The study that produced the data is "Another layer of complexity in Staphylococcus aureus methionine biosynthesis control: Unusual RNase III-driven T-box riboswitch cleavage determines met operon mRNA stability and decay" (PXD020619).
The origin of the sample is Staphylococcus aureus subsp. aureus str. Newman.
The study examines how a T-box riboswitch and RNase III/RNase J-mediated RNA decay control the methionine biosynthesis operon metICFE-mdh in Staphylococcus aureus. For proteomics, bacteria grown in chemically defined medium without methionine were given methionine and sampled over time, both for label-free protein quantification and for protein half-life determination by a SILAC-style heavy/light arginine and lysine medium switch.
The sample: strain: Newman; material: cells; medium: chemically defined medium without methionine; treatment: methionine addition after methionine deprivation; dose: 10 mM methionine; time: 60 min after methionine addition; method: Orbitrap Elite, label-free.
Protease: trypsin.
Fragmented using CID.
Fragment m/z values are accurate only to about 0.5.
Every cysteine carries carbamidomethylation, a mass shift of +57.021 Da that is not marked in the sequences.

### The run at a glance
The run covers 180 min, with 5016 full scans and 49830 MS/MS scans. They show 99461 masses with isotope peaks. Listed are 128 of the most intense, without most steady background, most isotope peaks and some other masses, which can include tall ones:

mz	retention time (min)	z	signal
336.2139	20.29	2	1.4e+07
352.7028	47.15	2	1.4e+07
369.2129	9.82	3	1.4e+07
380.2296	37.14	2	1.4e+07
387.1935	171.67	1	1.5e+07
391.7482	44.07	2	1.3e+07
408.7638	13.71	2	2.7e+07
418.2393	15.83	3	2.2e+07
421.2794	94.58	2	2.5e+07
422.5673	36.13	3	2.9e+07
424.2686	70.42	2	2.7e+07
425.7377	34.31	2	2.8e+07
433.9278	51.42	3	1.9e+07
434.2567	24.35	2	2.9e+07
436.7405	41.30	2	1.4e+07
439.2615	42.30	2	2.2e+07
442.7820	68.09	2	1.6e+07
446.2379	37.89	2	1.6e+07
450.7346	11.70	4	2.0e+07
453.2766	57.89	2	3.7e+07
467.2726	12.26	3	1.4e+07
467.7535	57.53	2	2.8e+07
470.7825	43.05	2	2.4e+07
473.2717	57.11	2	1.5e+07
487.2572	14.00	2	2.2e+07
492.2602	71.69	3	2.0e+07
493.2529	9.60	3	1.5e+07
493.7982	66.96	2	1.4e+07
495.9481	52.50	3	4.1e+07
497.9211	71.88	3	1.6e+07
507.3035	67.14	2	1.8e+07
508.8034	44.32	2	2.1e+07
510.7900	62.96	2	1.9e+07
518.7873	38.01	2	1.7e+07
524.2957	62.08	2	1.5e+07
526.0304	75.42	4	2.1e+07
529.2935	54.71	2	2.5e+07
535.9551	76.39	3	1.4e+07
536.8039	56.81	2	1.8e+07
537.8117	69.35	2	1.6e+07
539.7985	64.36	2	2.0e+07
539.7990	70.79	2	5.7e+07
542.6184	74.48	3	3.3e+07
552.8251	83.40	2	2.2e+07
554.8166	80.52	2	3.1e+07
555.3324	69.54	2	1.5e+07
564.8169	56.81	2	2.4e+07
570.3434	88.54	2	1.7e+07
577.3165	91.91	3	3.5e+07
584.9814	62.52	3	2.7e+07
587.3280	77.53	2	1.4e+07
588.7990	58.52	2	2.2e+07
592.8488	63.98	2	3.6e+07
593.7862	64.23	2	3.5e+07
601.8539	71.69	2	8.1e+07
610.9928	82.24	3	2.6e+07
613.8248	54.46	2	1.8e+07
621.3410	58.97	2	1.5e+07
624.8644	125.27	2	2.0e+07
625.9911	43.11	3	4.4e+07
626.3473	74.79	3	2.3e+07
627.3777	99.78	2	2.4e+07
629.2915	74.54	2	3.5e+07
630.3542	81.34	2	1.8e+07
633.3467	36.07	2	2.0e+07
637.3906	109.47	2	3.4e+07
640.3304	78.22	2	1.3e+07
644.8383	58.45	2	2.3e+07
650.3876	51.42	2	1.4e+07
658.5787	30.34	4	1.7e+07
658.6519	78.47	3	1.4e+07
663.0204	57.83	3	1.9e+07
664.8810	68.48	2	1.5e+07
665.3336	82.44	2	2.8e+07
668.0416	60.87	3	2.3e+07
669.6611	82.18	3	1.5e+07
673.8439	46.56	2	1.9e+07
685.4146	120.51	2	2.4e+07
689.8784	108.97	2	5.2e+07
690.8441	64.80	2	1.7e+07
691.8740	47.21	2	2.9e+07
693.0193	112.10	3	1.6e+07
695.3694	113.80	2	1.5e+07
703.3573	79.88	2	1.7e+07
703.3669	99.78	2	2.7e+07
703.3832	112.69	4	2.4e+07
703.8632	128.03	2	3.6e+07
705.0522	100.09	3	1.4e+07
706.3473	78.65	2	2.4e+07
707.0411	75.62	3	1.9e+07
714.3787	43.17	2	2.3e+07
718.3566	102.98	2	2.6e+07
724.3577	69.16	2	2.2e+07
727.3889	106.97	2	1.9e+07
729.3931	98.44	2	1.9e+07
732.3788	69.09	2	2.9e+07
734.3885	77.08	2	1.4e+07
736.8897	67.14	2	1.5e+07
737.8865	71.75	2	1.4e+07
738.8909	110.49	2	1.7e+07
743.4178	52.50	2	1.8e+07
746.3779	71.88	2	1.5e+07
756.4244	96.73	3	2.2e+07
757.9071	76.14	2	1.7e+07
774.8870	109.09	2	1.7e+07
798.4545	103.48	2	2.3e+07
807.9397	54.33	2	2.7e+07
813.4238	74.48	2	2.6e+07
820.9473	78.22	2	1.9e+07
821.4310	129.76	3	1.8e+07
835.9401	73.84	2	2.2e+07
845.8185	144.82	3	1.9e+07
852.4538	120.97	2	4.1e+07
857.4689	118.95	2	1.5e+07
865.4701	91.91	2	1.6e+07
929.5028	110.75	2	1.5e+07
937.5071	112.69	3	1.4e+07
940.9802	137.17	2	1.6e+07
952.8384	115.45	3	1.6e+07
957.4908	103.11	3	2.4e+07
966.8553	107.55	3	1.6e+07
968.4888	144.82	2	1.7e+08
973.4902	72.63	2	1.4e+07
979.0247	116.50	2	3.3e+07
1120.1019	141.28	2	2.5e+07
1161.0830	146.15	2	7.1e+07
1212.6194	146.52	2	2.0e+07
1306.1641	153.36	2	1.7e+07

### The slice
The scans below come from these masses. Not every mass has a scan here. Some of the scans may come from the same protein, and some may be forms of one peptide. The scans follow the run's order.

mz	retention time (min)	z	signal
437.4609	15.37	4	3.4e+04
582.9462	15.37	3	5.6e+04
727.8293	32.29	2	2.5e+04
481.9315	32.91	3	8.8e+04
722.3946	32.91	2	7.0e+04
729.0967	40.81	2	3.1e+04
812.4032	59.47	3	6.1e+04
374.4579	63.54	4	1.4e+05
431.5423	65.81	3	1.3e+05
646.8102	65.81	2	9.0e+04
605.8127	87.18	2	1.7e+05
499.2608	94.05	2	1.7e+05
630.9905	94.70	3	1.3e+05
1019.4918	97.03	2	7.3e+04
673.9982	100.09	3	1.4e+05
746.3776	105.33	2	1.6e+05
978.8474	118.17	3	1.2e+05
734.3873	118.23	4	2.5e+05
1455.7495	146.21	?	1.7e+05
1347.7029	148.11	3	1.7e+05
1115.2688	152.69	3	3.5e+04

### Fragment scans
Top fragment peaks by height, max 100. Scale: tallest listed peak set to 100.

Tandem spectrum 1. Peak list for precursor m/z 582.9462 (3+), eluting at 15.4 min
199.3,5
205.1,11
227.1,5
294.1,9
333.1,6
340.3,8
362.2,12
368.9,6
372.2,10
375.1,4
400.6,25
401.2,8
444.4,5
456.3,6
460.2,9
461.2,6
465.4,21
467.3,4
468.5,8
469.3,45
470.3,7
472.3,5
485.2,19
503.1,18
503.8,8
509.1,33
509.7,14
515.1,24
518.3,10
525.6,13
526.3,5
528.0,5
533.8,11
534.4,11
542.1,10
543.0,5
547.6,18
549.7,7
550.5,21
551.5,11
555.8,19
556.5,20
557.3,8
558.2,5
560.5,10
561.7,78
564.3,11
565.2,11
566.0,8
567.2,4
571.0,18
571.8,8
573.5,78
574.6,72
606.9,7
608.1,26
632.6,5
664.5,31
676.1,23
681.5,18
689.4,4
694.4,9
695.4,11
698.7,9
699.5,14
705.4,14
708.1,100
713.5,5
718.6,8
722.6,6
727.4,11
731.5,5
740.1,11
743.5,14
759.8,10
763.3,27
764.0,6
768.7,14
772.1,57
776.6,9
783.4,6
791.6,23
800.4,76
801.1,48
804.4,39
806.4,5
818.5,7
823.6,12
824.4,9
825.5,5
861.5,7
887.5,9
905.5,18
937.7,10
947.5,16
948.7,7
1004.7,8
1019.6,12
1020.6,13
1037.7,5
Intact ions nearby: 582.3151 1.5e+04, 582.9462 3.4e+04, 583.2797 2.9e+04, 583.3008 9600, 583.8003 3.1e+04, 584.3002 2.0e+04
Candidates, best first:
#1 FGQSIREEGPQSHM(ox)K | 99%
Ion assignments:
- y2, 294.1
- y4, 518.3
- y6, 743.5
- y10^2, 608.1
- y11^2, 664.5
- y12^2, 708.1
- y13^2, 772.1
- b2, 205.1
- b3, 333.1
- b6, 689.4
- b7, 818.5
- b8, 947.5
- b9, 1004.7
- b9^2, 503.1
- b13^2, 727.4
- b14^2, 801.1
- y7^2 or b7-H2O^2, 400.6
- y8^2 or b8-H2O^2, 465.4
- y13^3 or b5-H2O, 515.1
- y7 or y14^2, 800.4
- b8 M+1, 948.7

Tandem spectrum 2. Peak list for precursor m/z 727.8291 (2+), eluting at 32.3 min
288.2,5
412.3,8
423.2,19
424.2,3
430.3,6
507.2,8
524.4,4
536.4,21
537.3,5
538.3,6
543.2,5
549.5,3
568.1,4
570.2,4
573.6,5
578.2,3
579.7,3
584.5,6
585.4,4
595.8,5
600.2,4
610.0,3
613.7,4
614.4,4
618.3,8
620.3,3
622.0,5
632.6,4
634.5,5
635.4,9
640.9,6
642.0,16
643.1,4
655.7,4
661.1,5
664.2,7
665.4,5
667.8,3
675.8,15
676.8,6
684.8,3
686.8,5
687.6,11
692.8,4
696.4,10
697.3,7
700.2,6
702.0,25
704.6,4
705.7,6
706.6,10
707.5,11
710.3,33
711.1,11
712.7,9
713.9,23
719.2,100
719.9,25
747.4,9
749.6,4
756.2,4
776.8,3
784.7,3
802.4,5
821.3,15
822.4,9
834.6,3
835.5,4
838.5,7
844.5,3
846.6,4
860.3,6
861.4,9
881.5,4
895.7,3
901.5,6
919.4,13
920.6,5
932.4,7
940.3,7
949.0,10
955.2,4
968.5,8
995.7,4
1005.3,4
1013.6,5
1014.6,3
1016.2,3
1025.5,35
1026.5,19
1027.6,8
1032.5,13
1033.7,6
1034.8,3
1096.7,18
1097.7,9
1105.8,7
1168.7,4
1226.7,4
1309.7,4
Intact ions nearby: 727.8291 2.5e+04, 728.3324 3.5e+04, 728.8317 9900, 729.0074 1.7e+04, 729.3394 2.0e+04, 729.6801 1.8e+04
Candidates, best first:
#1 TADAAGM(ox)DAVIM(ox)EK | 99%
Ion assignments:
- y3, 423.2
- y4, 536.4
- y5, 635.4
- y6, 706.6
- y7, 821.3
- y8, 968.5
- y9, 1025.5
- y10, 1096.7
- y12^2, 642.0
- b3, 288.2
- b5, 430.3
- b10, 919.4
- b11, 1032.5
- y5-NH3, 618.3
- b9-H2O, 802.4
- b10-H2O, 901.5
- parent-H2O^2, 719.2
- y3 M+1, 424.2
- y4 M+1, 537.3
- y7 M+1, 822.4
- y9 M+1, 1026.5
- b11 M+1, 1033.7
- y10 M+1, 1097.7

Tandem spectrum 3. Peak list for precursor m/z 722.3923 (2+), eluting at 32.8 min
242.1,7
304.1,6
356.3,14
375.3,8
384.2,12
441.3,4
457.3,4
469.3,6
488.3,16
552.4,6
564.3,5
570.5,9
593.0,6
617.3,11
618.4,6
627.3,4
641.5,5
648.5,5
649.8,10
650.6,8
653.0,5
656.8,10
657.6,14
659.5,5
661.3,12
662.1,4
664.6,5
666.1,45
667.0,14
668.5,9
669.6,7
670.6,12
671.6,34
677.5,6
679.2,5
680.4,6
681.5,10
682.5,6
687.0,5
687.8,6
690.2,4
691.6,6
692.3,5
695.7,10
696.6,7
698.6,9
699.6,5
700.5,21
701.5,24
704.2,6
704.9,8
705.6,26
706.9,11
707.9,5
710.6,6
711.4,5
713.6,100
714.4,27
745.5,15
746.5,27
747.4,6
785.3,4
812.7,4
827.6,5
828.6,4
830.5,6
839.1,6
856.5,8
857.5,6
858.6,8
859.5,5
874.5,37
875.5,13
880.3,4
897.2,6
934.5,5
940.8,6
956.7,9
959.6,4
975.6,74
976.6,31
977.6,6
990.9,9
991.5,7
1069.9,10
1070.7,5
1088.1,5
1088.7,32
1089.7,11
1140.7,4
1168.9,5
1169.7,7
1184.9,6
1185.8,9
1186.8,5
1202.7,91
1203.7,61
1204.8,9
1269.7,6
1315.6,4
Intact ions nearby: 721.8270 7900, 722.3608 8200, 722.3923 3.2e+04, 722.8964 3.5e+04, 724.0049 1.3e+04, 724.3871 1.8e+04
Candidates, best first:
#1 IKNLTQEELAER | 99%
Ion assignments:
- y3, 375.3
- y5, 617.3
- y6, 746.5
- y7, 874.5
- y8, 975.6
- y9, 1088.7
- y10, 1202.7
- y11^2, 666.1
- b3, 356.3
- b5, 570.5
- b6, 698.6
- b7, 827.6
- b8, 956.7
- b10, 1140.7
- b11, 1269.7
- y7-H2O, 856.5
- b5-H2O, 552.4
- b6-H2O, 680.4
- b6-NH3, 681.5
- a4, 441.3
- y4 or y8^2, 488.3
- parent-H2O^2, 713.6
- y5 M+1, 618.4
- b6 M+1, 699.6
- y6 M+1, 747.4
- y7 M+1, 875.5
- y8 M+1, 976.6
- y9 M+1, 1089.7
- y10 M+1, 1203.7

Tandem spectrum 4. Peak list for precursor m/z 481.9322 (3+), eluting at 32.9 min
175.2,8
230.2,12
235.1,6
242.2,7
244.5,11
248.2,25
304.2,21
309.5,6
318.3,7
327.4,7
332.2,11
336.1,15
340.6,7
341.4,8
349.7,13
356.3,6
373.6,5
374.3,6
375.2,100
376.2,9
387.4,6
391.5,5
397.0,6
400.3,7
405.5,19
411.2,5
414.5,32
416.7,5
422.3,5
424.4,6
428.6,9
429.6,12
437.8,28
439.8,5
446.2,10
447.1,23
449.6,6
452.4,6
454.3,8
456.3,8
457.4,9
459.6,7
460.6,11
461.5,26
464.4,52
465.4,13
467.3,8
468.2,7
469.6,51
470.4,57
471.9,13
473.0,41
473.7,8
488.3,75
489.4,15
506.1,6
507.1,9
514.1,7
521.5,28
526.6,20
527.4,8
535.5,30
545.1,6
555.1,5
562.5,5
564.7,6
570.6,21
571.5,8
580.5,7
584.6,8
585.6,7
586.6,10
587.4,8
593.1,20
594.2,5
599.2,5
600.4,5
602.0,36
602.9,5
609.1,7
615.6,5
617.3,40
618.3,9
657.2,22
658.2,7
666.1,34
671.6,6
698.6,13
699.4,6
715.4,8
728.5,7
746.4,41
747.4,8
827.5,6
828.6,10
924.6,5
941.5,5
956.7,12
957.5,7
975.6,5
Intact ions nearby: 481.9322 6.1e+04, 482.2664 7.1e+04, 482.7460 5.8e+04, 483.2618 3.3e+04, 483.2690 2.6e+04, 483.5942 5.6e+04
Same neutral mass as scan 3, at another charge and at about the same time. Recurring here: that scan's b6, b7, b8, y3, y5, y6, y8 and y11^2.
Candidates, best first:
#1 IKNLTQEELAER | 99%
Ion assignments:
- y1, 175.2
- y2, 304.2
- y3, 375.2
- y4, 488.3
- y5, 617.3
- y6, 746.4
- y7^2, 437.8
- y8, 975.6
- y10^2, 602.0
- y11^2, 666.1
- b2, 242.2
- b3, 356.3
- b6, 698.6
- b6^2, 349.7
- b7, 827.5
- b7^2, 414.5
- b8, 956.7
- b9^2, 535.5
- b4-NH3, 452.4
- b7-H2O^2, 405.5
- y3 M+1, 376.2
- y4 M+1, 489.4
- y5 M+1, 618.3
- b6 M+1, 699.4
- y6 M+1, 747.4
- b8 M+1, 957.5

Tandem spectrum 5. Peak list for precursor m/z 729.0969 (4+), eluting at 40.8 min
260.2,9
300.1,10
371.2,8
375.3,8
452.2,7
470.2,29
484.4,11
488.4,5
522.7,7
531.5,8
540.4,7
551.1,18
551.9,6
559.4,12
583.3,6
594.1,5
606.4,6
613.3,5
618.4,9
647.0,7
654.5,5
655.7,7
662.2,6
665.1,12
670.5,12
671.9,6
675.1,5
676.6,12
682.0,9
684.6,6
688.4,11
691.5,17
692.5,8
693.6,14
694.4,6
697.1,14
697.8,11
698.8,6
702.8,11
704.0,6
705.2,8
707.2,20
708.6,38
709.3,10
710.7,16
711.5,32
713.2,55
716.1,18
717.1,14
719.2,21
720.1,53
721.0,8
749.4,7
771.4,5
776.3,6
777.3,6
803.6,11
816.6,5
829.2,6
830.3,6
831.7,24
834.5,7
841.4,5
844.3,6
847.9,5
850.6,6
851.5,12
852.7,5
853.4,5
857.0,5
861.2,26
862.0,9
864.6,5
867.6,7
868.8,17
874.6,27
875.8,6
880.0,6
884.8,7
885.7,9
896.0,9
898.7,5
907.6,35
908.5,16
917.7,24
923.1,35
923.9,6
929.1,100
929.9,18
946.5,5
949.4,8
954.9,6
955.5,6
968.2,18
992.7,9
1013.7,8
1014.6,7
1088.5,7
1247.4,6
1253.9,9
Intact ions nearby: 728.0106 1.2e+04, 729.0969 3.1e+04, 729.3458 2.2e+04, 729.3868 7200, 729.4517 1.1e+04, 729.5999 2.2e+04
Candidates, best first:
#1 KYEGKDQETIDNEM(ox)DHFKPTETLK isolated at M+1 | 80%
#2 KYEGKDQETIDNEMDH(ox)FKPTETLK isolated at M+1 | 10%
#3 KYEGKDQETIDN(deam)EM(ox)DHFKPTETLK | 5%
Ion assignments for the leading candidate:
- y2, 260.2
- y6, 688.4
- y7, 816.6
- y9^2, 551.1
- y11^2, 682.0
- y13^2, 803.6
- y14^2, 861.2
- y15^2, 917.7
- y16^2, 968.2
- y21^3, 831.7
- y22^3, 874.6
- y23^3, 929.1
- b5, 606.4
- b12^2, 711.5
- b23^3, 923.1

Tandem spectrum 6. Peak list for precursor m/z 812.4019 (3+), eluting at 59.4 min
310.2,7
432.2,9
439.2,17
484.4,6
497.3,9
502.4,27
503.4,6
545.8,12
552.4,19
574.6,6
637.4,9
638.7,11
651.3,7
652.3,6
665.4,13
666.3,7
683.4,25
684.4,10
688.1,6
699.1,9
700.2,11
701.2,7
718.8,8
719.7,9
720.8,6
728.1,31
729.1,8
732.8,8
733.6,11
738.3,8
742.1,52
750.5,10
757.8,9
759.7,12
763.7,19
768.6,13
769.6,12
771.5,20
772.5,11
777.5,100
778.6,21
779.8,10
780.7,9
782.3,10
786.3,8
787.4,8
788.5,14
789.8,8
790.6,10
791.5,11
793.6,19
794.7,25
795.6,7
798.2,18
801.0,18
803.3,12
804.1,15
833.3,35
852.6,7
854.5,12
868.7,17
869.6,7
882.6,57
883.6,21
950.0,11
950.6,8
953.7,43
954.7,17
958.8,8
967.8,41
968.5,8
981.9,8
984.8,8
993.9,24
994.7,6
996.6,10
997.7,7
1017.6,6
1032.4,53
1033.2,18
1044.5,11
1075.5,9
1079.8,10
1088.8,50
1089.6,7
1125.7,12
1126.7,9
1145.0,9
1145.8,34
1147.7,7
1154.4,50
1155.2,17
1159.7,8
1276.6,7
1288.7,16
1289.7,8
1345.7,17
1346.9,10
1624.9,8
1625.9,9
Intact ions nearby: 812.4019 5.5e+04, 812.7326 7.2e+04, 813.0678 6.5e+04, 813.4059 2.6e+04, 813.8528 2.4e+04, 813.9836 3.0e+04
Candidates, best first:
#1 KGYTSYAPQYEGHAAPPDEILK | 99%
Ion assignments:
- y4, 502.4
- y8, 882.6
- y9, 953.7
- y11, 1147.7
- y11^2, 574.6
- y12, 1276.6
- y15^2, 833.3
- y16^2, 868.7
- y17^2, 950.0
- y18^2, 993.9
- y20^2, 1125.7
- y21^2, 1154.4
- b6, 700.2
- b7, 771.5
- b9, 996.6
- b10, 1159.7
- b11, 1288.7
- b12, 1345.7
- b13^2, 742.1
- b14^2, 777.5
- b15, 1624.9
- b18^2, 967.8
- b19^2, 1032.4
- b20^2, 1088.8
- y4-H2O, 484.4
- y7-H2O, 793.6
- b4-H2O, 432.2
- b6-NH3, 683.4
- b14-H2O^2, 768.6
- b15-H2O^2, 804.1
- b16-H2O^2, 852.6
- b18-H2O^2, 958.8
- b20-H2O^2, 1079.8
- b21^2 or y21-H2O^2, 1145.0
- y4 M+1, 503.4
- b6-NH3 M+1, 684.4
- b7 M+1, 772.5
- y8 M+1, 883.6
- y9 M+1, 954.7
- b9 M+1, 997.7
- b11 M+1, 1289.7
- b12 M+1, 1346.9
- b15 M+1, 1625.9

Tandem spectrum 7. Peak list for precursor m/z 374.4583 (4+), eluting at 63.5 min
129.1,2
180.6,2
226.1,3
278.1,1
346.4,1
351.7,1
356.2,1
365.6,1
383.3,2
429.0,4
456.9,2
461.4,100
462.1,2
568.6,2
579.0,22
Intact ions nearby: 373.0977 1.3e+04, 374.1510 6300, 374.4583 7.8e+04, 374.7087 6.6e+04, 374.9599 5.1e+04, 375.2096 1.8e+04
Candidates, best first:
#1 LPKPFFFEEGKR | 99%
Ion assignments:
- y3^2, 180.6
- y6^2, 383.3
- y9^2, 579.0
- y10^3, 429.0
- y11^3, 461.4

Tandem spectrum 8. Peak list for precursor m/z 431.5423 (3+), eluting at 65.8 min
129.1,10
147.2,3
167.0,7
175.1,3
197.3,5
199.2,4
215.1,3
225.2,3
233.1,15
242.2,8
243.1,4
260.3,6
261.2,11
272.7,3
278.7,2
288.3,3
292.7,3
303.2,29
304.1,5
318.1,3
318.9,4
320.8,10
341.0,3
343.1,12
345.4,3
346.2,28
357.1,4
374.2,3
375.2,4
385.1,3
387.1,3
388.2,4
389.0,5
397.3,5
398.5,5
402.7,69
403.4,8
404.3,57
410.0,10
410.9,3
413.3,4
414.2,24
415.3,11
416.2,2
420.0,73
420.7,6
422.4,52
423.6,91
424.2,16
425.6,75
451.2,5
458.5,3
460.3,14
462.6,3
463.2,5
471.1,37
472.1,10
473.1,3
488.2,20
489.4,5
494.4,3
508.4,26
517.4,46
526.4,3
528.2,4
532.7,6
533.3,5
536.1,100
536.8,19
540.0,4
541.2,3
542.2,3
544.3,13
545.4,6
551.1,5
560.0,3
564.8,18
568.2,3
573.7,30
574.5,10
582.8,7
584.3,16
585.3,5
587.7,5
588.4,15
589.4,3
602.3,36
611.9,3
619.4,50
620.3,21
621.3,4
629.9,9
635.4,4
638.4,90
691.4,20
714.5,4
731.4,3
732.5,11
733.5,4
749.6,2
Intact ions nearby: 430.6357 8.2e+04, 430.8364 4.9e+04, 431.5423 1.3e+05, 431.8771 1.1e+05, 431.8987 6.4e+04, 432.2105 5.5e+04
Candidates, best first:
#1 QMNDLFM(ox)HLK | 99%
Ion assignments:
- y1, 147.2
- y3, 397.3
- y4, 544.3
- y5, 691.4
- y6^2, 402.7
- y7^2, 460.3
- b3, 374.2
- b5, 602.3
- y1-H2O, 129.1
- b4-H2O, 471.1
- b9-H2O^2, 564.8
- y5^2 or a3, 346.2
- b8-H2O^2 or y8-H2O^2, 508.4
- y8^2 or b8^2, 517.4
- b9^2 or y9-H2O^2, 573.7
- parent-H2O^3, 425.6
- b4-H2O M+1, 472.1

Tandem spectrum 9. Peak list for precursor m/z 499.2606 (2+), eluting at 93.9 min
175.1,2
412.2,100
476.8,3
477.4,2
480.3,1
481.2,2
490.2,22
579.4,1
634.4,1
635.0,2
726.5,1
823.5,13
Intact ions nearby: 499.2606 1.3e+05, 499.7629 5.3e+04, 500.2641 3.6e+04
Candidates, best first:
#1 SSPFVWFK | 99%
Ion assignments:
- y3, 480.3
- y4, 579.4
- y5, 726.5
- y6, 823.5
- y6^2, 412.2
- b2, 175.1
- parent-H2O^2, 490.2

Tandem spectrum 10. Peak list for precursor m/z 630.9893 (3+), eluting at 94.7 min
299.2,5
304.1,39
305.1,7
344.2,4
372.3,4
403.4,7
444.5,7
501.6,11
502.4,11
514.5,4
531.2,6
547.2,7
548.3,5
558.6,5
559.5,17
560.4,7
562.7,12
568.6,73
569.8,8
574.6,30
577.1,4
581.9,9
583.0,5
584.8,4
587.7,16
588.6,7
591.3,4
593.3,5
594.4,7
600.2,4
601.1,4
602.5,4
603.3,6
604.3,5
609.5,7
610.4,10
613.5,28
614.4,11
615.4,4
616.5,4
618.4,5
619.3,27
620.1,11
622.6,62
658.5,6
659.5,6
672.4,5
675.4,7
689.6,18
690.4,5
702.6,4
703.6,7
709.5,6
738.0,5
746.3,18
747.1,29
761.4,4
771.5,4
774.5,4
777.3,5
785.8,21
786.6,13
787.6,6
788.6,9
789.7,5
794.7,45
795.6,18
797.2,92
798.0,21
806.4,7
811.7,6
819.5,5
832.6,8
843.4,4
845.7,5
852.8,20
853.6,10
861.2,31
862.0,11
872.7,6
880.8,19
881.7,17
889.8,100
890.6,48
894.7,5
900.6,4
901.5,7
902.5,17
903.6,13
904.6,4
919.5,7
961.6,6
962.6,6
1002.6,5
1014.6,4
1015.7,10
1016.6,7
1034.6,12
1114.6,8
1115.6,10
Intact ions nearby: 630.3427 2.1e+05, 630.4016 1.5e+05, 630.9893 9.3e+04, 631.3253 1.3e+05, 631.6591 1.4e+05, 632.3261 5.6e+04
Candidates, best first:
#1 IGQTNLFDDVLKQDER | 99%
Ion assignments:
- y2, 304.1
- y4, 547.2
- y5, 675.4
- y8, 1002.6
- y8^2, 501.6
- y9^2, 559.5
- y11^2, 689.6
- y13^2, 797.2
- y14^2, 861.2
- y14^3, 574.6
- y15^2, 889.8
- b3, 299.2
- b7, 774.5
- b14^2, 794.7

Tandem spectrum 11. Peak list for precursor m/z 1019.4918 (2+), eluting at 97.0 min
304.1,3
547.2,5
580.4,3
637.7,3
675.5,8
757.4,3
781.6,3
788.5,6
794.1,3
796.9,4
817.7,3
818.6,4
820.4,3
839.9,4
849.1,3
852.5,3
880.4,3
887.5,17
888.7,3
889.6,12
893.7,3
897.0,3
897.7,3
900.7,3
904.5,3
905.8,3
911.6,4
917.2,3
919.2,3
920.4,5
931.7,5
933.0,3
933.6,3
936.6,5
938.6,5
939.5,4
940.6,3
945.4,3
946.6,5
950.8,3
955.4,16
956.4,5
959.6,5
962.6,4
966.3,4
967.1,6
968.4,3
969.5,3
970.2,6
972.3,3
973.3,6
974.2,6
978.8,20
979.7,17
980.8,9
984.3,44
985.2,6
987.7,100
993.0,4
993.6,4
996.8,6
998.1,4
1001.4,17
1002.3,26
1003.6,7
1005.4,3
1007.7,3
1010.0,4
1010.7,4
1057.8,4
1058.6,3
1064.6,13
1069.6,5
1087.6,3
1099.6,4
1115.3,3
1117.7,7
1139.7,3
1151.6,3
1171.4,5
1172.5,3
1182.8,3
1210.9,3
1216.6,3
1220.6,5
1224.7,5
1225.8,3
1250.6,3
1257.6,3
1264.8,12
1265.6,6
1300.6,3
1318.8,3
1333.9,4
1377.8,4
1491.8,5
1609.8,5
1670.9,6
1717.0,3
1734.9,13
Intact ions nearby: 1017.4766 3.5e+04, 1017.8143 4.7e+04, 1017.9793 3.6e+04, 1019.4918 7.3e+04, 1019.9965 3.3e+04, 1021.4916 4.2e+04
Against scan 10, this peptide measures about 147.02 Da heavier. Shared peaks include scan 10's y2, y5, y8 and y15^2.
Candidates, best first:
#1 M(ox)IGQTNLFDDVLKQDER | 90%
Ion assignments:
- y2, 304.1
- y5, 675.5
- y6, 788.5
- y7, 887.5
- y8, 1002.3
- y9, 1117.7
- y10, 1264.8
- y11, 1377.8
- y15^2, 889.6
- b10, 1151.6
- b11, 1250.6
- b15, 1734.9
- y9-H2O, 1099.6
- b7-NH3, 757.4
- b8-NH3, 904.5
- b15-H2O, 1717.0
- y7 M+1, 888.7

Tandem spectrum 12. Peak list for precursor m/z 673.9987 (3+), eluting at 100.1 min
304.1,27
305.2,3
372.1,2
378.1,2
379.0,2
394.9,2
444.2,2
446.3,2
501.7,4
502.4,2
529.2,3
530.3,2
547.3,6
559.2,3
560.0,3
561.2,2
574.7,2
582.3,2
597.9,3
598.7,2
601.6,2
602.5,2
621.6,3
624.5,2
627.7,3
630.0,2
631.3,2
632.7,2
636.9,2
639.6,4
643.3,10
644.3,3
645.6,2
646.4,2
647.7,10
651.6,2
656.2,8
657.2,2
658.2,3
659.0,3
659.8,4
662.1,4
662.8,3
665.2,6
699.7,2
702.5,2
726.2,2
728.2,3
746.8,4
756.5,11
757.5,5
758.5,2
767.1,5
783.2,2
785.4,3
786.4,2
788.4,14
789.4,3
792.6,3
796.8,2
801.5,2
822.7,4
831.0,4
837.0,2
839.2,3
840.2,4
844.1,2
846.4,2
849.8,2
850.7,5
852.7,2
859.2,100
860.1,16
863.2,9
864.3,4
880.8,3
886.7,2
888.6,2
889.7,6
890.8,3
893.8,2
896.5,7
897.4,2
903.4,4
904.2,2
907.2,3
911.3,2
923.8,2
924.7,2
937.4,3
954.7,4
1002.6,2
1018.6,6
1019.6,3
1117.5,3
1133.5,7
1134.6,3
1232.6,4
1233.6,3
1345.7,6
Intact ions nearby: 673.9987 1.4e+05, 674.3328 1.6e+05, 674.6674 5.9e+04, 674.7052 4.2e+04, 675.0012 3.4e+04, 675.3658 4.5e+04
Compared with scan 11, this peptide measures about 17.99 Da lighter. Recurring here: scan 11's y2, y6, y8 and y9. Moved by the same mass: that scan's b10 to 1133.5, b11 to 1232.6.
Candidates, best first:
#1 M(ox)IGQT(-h2o)NLFDDVLKQDER | 80%
Ion assignments:
- y2, 304.1
- y4, 547.3
- y6, 788.4
- y8, 1002.6
- y9, 1117.5
- b6, 643.3
- b7, 756.5
- b8, 903.4
- b9, 1018.6
- b10, 1133.5
- b11, 1232.6
- b12, 1345.7
- b14^2, 801.5
- b15^2, 859.2
- b6 M+1, 644.3
- b7 M+1, 757.5
- y6 M+1, 789.4
- b8 M+1, 904.2
- b9 M+1, 1019.6
- b10 M+1, 1134.6
- b11 M+1, 1233.6

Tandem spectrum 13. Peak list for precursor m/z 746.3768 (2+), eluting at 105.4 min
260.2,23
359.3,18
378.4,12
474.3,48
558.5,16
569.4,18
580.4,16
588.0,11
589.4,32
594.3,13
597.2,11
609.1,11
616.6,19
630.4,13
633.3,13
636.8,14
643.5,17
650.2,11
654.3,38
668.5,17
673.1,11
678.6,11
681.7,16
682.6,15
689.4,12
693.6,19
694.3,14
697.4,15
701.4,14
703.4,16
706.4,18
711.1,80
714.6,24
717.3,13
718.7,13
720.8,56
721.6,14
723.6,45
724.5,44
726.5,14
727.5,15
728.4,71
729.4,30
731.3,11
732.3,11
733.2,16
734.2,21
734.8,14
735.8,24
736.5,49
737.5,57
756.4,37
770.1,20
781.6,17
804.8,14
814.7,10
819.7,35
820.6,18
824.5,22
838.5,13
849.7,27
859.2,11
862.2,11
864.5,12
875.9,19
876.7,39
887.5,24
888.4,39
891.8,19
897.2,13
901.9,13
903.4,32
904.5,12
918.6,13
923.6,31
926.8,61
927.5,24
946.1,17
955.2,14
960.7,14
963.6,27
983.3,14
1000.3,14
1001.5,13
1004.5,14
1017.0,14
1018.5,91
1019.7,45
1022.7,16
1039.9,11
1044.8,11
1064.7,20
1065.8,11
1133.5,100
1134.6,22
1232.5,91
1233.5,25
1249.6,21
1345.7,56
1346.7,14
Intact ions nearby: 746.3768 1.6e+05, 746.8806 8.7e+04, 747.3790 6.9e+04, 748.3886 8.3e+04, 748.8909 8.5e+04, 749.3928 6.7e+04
Candidates, best first: unassigned

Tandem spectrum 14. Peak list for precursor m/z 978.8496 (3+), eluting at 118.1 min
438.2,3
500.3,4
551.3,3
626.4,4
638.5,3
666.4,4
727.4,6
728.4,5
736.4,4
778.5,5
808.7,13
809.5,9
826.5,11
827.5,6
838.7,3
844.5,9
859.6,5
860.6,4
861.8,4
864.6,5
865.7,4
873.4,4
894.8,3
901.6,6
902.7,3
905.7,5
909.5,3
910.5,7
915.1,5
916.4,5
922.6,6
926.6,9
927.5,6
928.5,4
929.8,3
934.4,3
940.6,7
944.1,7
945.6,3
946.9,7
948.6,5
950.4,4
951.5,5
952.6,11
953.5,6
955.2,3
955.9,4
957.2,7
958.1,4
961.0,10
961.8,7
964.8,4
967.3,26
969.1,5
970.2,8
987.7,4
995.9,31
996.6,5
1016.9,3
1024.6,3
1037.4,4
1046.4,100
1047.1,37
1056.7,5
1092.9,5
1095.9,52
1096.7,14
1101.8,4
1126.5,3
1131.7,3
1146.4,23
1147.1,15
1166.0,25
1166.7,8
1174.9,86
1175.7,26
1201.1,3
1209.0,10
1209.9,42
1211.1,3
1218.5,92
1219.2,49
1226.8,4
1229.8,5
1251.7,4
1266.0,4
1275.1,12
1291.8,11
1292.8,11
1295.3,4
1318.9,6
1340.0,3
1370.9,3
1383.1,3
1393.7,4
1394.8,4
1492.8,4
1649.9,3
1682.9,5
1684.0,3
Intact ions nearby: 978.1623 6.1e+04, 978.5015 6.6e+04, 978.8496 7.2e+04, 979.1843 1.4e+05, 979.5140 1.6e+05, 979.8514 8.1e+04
Candidates, best first:
#1 VAESLSGTVTPQGFFAIIEKPHYDISK | 99%
Ion assignments:
- y7, 859.6
- y10, 1229.8
- y17^2, 995.9
- y18^2, 1046.4
- y19^2, 1095.9
- y20^2, 1146.4
- y21^2, 1174.9
- y22^2, 1218.5
- y23^2, 1275.1
- b5, 500.3
- b10, 945.6
- b26^2, 1394.8
- y22-H2O^2, 1209.0
- b8-H2O, 727.4
- b9-H2O, 826.5
- b11-H2O, 1024.6
- y21-H2O^2 or y21-NH3^2, 1166.0
- b9-H2O M+1, 827.5
- y7 M+1, 860.6

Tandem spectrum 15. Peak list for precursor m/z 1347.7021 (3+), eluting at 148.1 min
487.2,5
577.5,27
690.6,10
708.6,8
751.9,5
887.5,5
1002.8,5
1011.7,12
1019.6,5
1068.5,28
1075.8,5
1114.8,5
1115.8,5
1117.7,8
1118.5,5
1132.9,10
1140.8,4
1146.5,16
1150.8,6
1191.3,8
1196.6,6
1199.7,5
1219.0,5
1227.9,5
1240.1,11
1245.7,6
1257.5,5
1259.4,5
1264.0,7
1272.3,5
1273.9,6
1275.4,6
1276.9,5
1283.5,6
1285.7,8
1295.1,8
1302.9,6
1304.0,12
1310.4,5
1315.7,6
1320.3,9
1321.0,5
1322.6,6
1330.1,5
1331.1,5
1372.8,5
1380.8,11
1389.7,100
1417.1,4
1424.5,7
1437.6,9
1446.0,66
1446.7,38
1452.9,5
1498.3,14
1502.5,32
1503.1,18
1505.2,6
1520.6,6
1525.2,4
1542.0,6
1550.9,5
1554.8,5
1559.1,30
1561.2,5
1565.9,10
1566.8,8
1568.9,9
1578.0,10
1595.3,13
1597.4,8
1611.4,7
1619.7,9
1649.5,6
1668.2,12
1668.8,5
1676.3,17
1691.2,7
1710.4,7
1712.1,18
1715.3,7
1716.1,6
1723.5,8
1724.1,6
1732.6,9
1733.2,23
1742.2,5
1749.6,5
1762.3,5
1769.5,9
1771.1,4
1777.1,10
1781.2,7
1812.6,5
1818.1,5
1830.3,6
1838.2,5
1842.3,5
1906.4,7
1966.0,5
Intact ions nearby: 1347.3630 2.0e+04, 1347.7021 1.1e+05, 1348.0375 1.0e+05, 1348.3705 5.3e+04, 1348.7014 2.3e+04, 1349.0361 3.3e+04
Candidates, best first:
#1 EVTSSDSFALLLGNEGEGVN(deam)PELLAHTTQNLIIPIYGK | 35%
#2 EVTSSDSFALLLGNEGEGVNPELLAHTTQN(deam)LIIPIYGK | 25%
#3 EVTSSDSFALLLGNEGEGVNPELLAHTTQ(deam)NLIIPIYGK | 10%
#4 EVTSSDSFALLLGN(deam)EGEGVNPELLAHTTQNLIIPIYGK | 5%
Ion assignments for the leading candidate:
- y5, 577.5
- y6, 690.6
- y14, 1568.9
- y21^2, 1146.5
- y23^2, 1240.1
- y26^2, 1389.7
- y27^2, 1446.0
- y28^2, 1502.5
- y30^2, 1595.3
- y31^2, 1668.8
- y32^2, 1712.1
- y33^2, 1769.5
- b11, 1150.8
- b13, 1321.0
- b32^2, 1676.3
- b33^2, 1733.2
- b35^2, 1838.2
- y16-H2O, 1777.1
- y26-H2O^2, 1380.8
- y27-H2O^2, 1437.6
- b10-H2O, 1019.6
- b12-H2O, 1245.7

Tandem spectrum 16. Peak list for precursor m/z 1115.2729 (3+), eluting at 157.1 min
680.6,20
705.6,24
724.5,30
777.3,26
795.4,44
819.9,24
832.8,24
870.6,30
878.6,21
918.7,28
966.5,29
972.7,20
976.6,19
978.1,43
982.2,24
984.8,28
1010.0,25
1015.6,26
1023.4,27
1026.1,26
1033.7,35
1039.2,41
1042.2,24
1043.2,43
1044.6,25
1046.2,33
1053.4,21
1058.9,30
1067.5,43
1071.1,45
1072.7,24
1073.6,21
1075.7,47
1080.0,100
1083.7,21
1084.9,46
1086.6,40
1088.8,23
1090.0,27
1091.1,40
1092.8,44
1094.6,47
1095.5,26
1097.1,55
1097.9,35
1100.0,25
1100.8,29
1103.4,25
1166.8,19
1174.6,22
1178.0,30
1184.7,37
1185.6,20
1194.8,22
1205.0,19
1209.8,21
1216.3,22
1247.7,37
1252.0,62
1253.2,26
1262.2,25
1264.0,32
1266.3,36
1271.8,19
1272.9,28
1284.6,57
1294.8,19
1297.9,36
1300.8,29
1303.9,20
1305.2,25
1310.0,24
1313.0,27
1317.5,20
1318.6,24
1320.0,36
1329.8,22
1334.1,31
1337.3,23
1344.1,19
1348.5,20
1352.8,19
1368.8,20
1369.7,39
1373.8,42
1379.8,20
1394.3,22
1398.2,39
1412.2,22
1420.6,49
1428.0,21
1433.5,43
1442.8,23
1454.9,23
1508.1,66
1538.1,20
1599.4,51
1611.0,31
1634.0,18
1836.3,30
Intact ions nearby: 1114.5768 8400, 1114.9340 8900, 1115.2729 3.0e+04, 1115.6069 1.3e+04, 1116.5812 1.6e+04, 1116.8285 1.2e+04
Candidates, best first: none found

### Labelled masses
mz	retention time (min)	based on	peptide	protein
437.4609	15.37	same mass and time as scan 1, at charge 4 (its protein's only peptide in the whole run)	FGQSIREEGPQSHM(ox)K	mraY (rests on one peptide)
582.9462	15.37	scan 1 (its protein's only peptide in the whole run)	FGQSIREEGPQSHM(ox)K	mraY (rests on one peptide)
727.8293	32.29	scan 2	TADAAGM(ox)DAVIM(ox)EK	SpoU rRNA Methylase family protein (A0A0H3KFV4)
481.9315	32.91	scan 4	IKNLTQEELAER	Uncharacterized protein (A0A0H3KFQ1)
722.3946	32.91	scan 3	IKNLTQEELAER	Uncharacterized protein (A0A0H3KFQ1)
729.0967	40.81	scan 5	KYEGKDQETIDNEM(ox)DHFKPTETLK isolated at M+1 (modification uncertain)	Carboxylesterase (A0A0H3K7L4)
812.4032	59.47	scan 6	KGYTSYAPQYEGHAAPPDEILK	Carboxylesterase (A0A0H3K7L4)
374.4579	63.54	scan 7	LPKPFFFEEGKR	Carboxylesterase (A0A0H3K7L4)
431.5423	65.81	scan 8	QMNDLFM(ox)HLK	Uncharacterized protein (A0A0H3K8I0)
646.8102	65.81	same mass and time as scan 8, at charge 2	QMNDLFM(ox)HLK	Uncharacterized protein (A0A0H3K8I0)
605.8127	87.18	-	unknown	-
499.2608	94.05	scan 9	SSPFVWFK	Carboxylesterase (A0A0H3K7L4)
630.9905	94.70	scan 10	IGQTNLFDDVLKQDER	Uncharacterized protein (A0A0H3K8I0)
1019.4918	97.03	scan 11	M(ox)IGQTNLFDDVLKQDER	Uncharacterized protein (A0A0H3K8I0)
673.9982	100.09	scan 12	M(ox)IGQT(-h2o)NLFDDVLKQDER (uncertain)	Uncharacterized protein (A0A0H3K8I0), if the peptide is right
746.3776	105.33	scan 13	unknown	-
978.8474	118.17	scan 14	VAESLSGTVTPQGFFAIIEKPHYDISK	SpoU rRNA Methylase family protein (A0A0H3KFV4)
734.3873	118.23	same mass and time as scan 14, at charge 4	VAESLSGTVTPQGFFAIIEKPHYDISK	SpoU rRNA Methylase family protein (A0A0H3KFV4)
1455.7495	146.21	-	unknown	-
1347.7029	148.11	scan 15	EVTSSDSFALLLGNEGEGVN(deam)PELLAHTTQNLIIPIYGK (only a guess)	SpoU rRNA Methylase family protein (A0A0H3KFV4), if the peptide is right
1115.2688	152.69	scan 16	unknown	-

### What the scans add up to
- Scans 2 and 14: 2 peptides of SpoU rRNA Methylase family protein (NWMN_1048, A0A0H3KFV4). These scans cover residues 77-103 and 125-138 of its 246 residues. Scan 15 may belong here too.
- Scans 5, 6, 7 and 9: 4 peptides of Carboxylesterase (NWMN_0748, A0A0H3K7L4). These scans cover residues 5-16, 41-70 and 139-162 of its 246 residues.
- Scans 8, 10 and 11: 3 peptides of Uncharacterized protein (NWMN_1244, A0A0H3K8I0). These scans cover residues 1-17 and 47-56 of its 104 residues. Scan 12 may belong here too.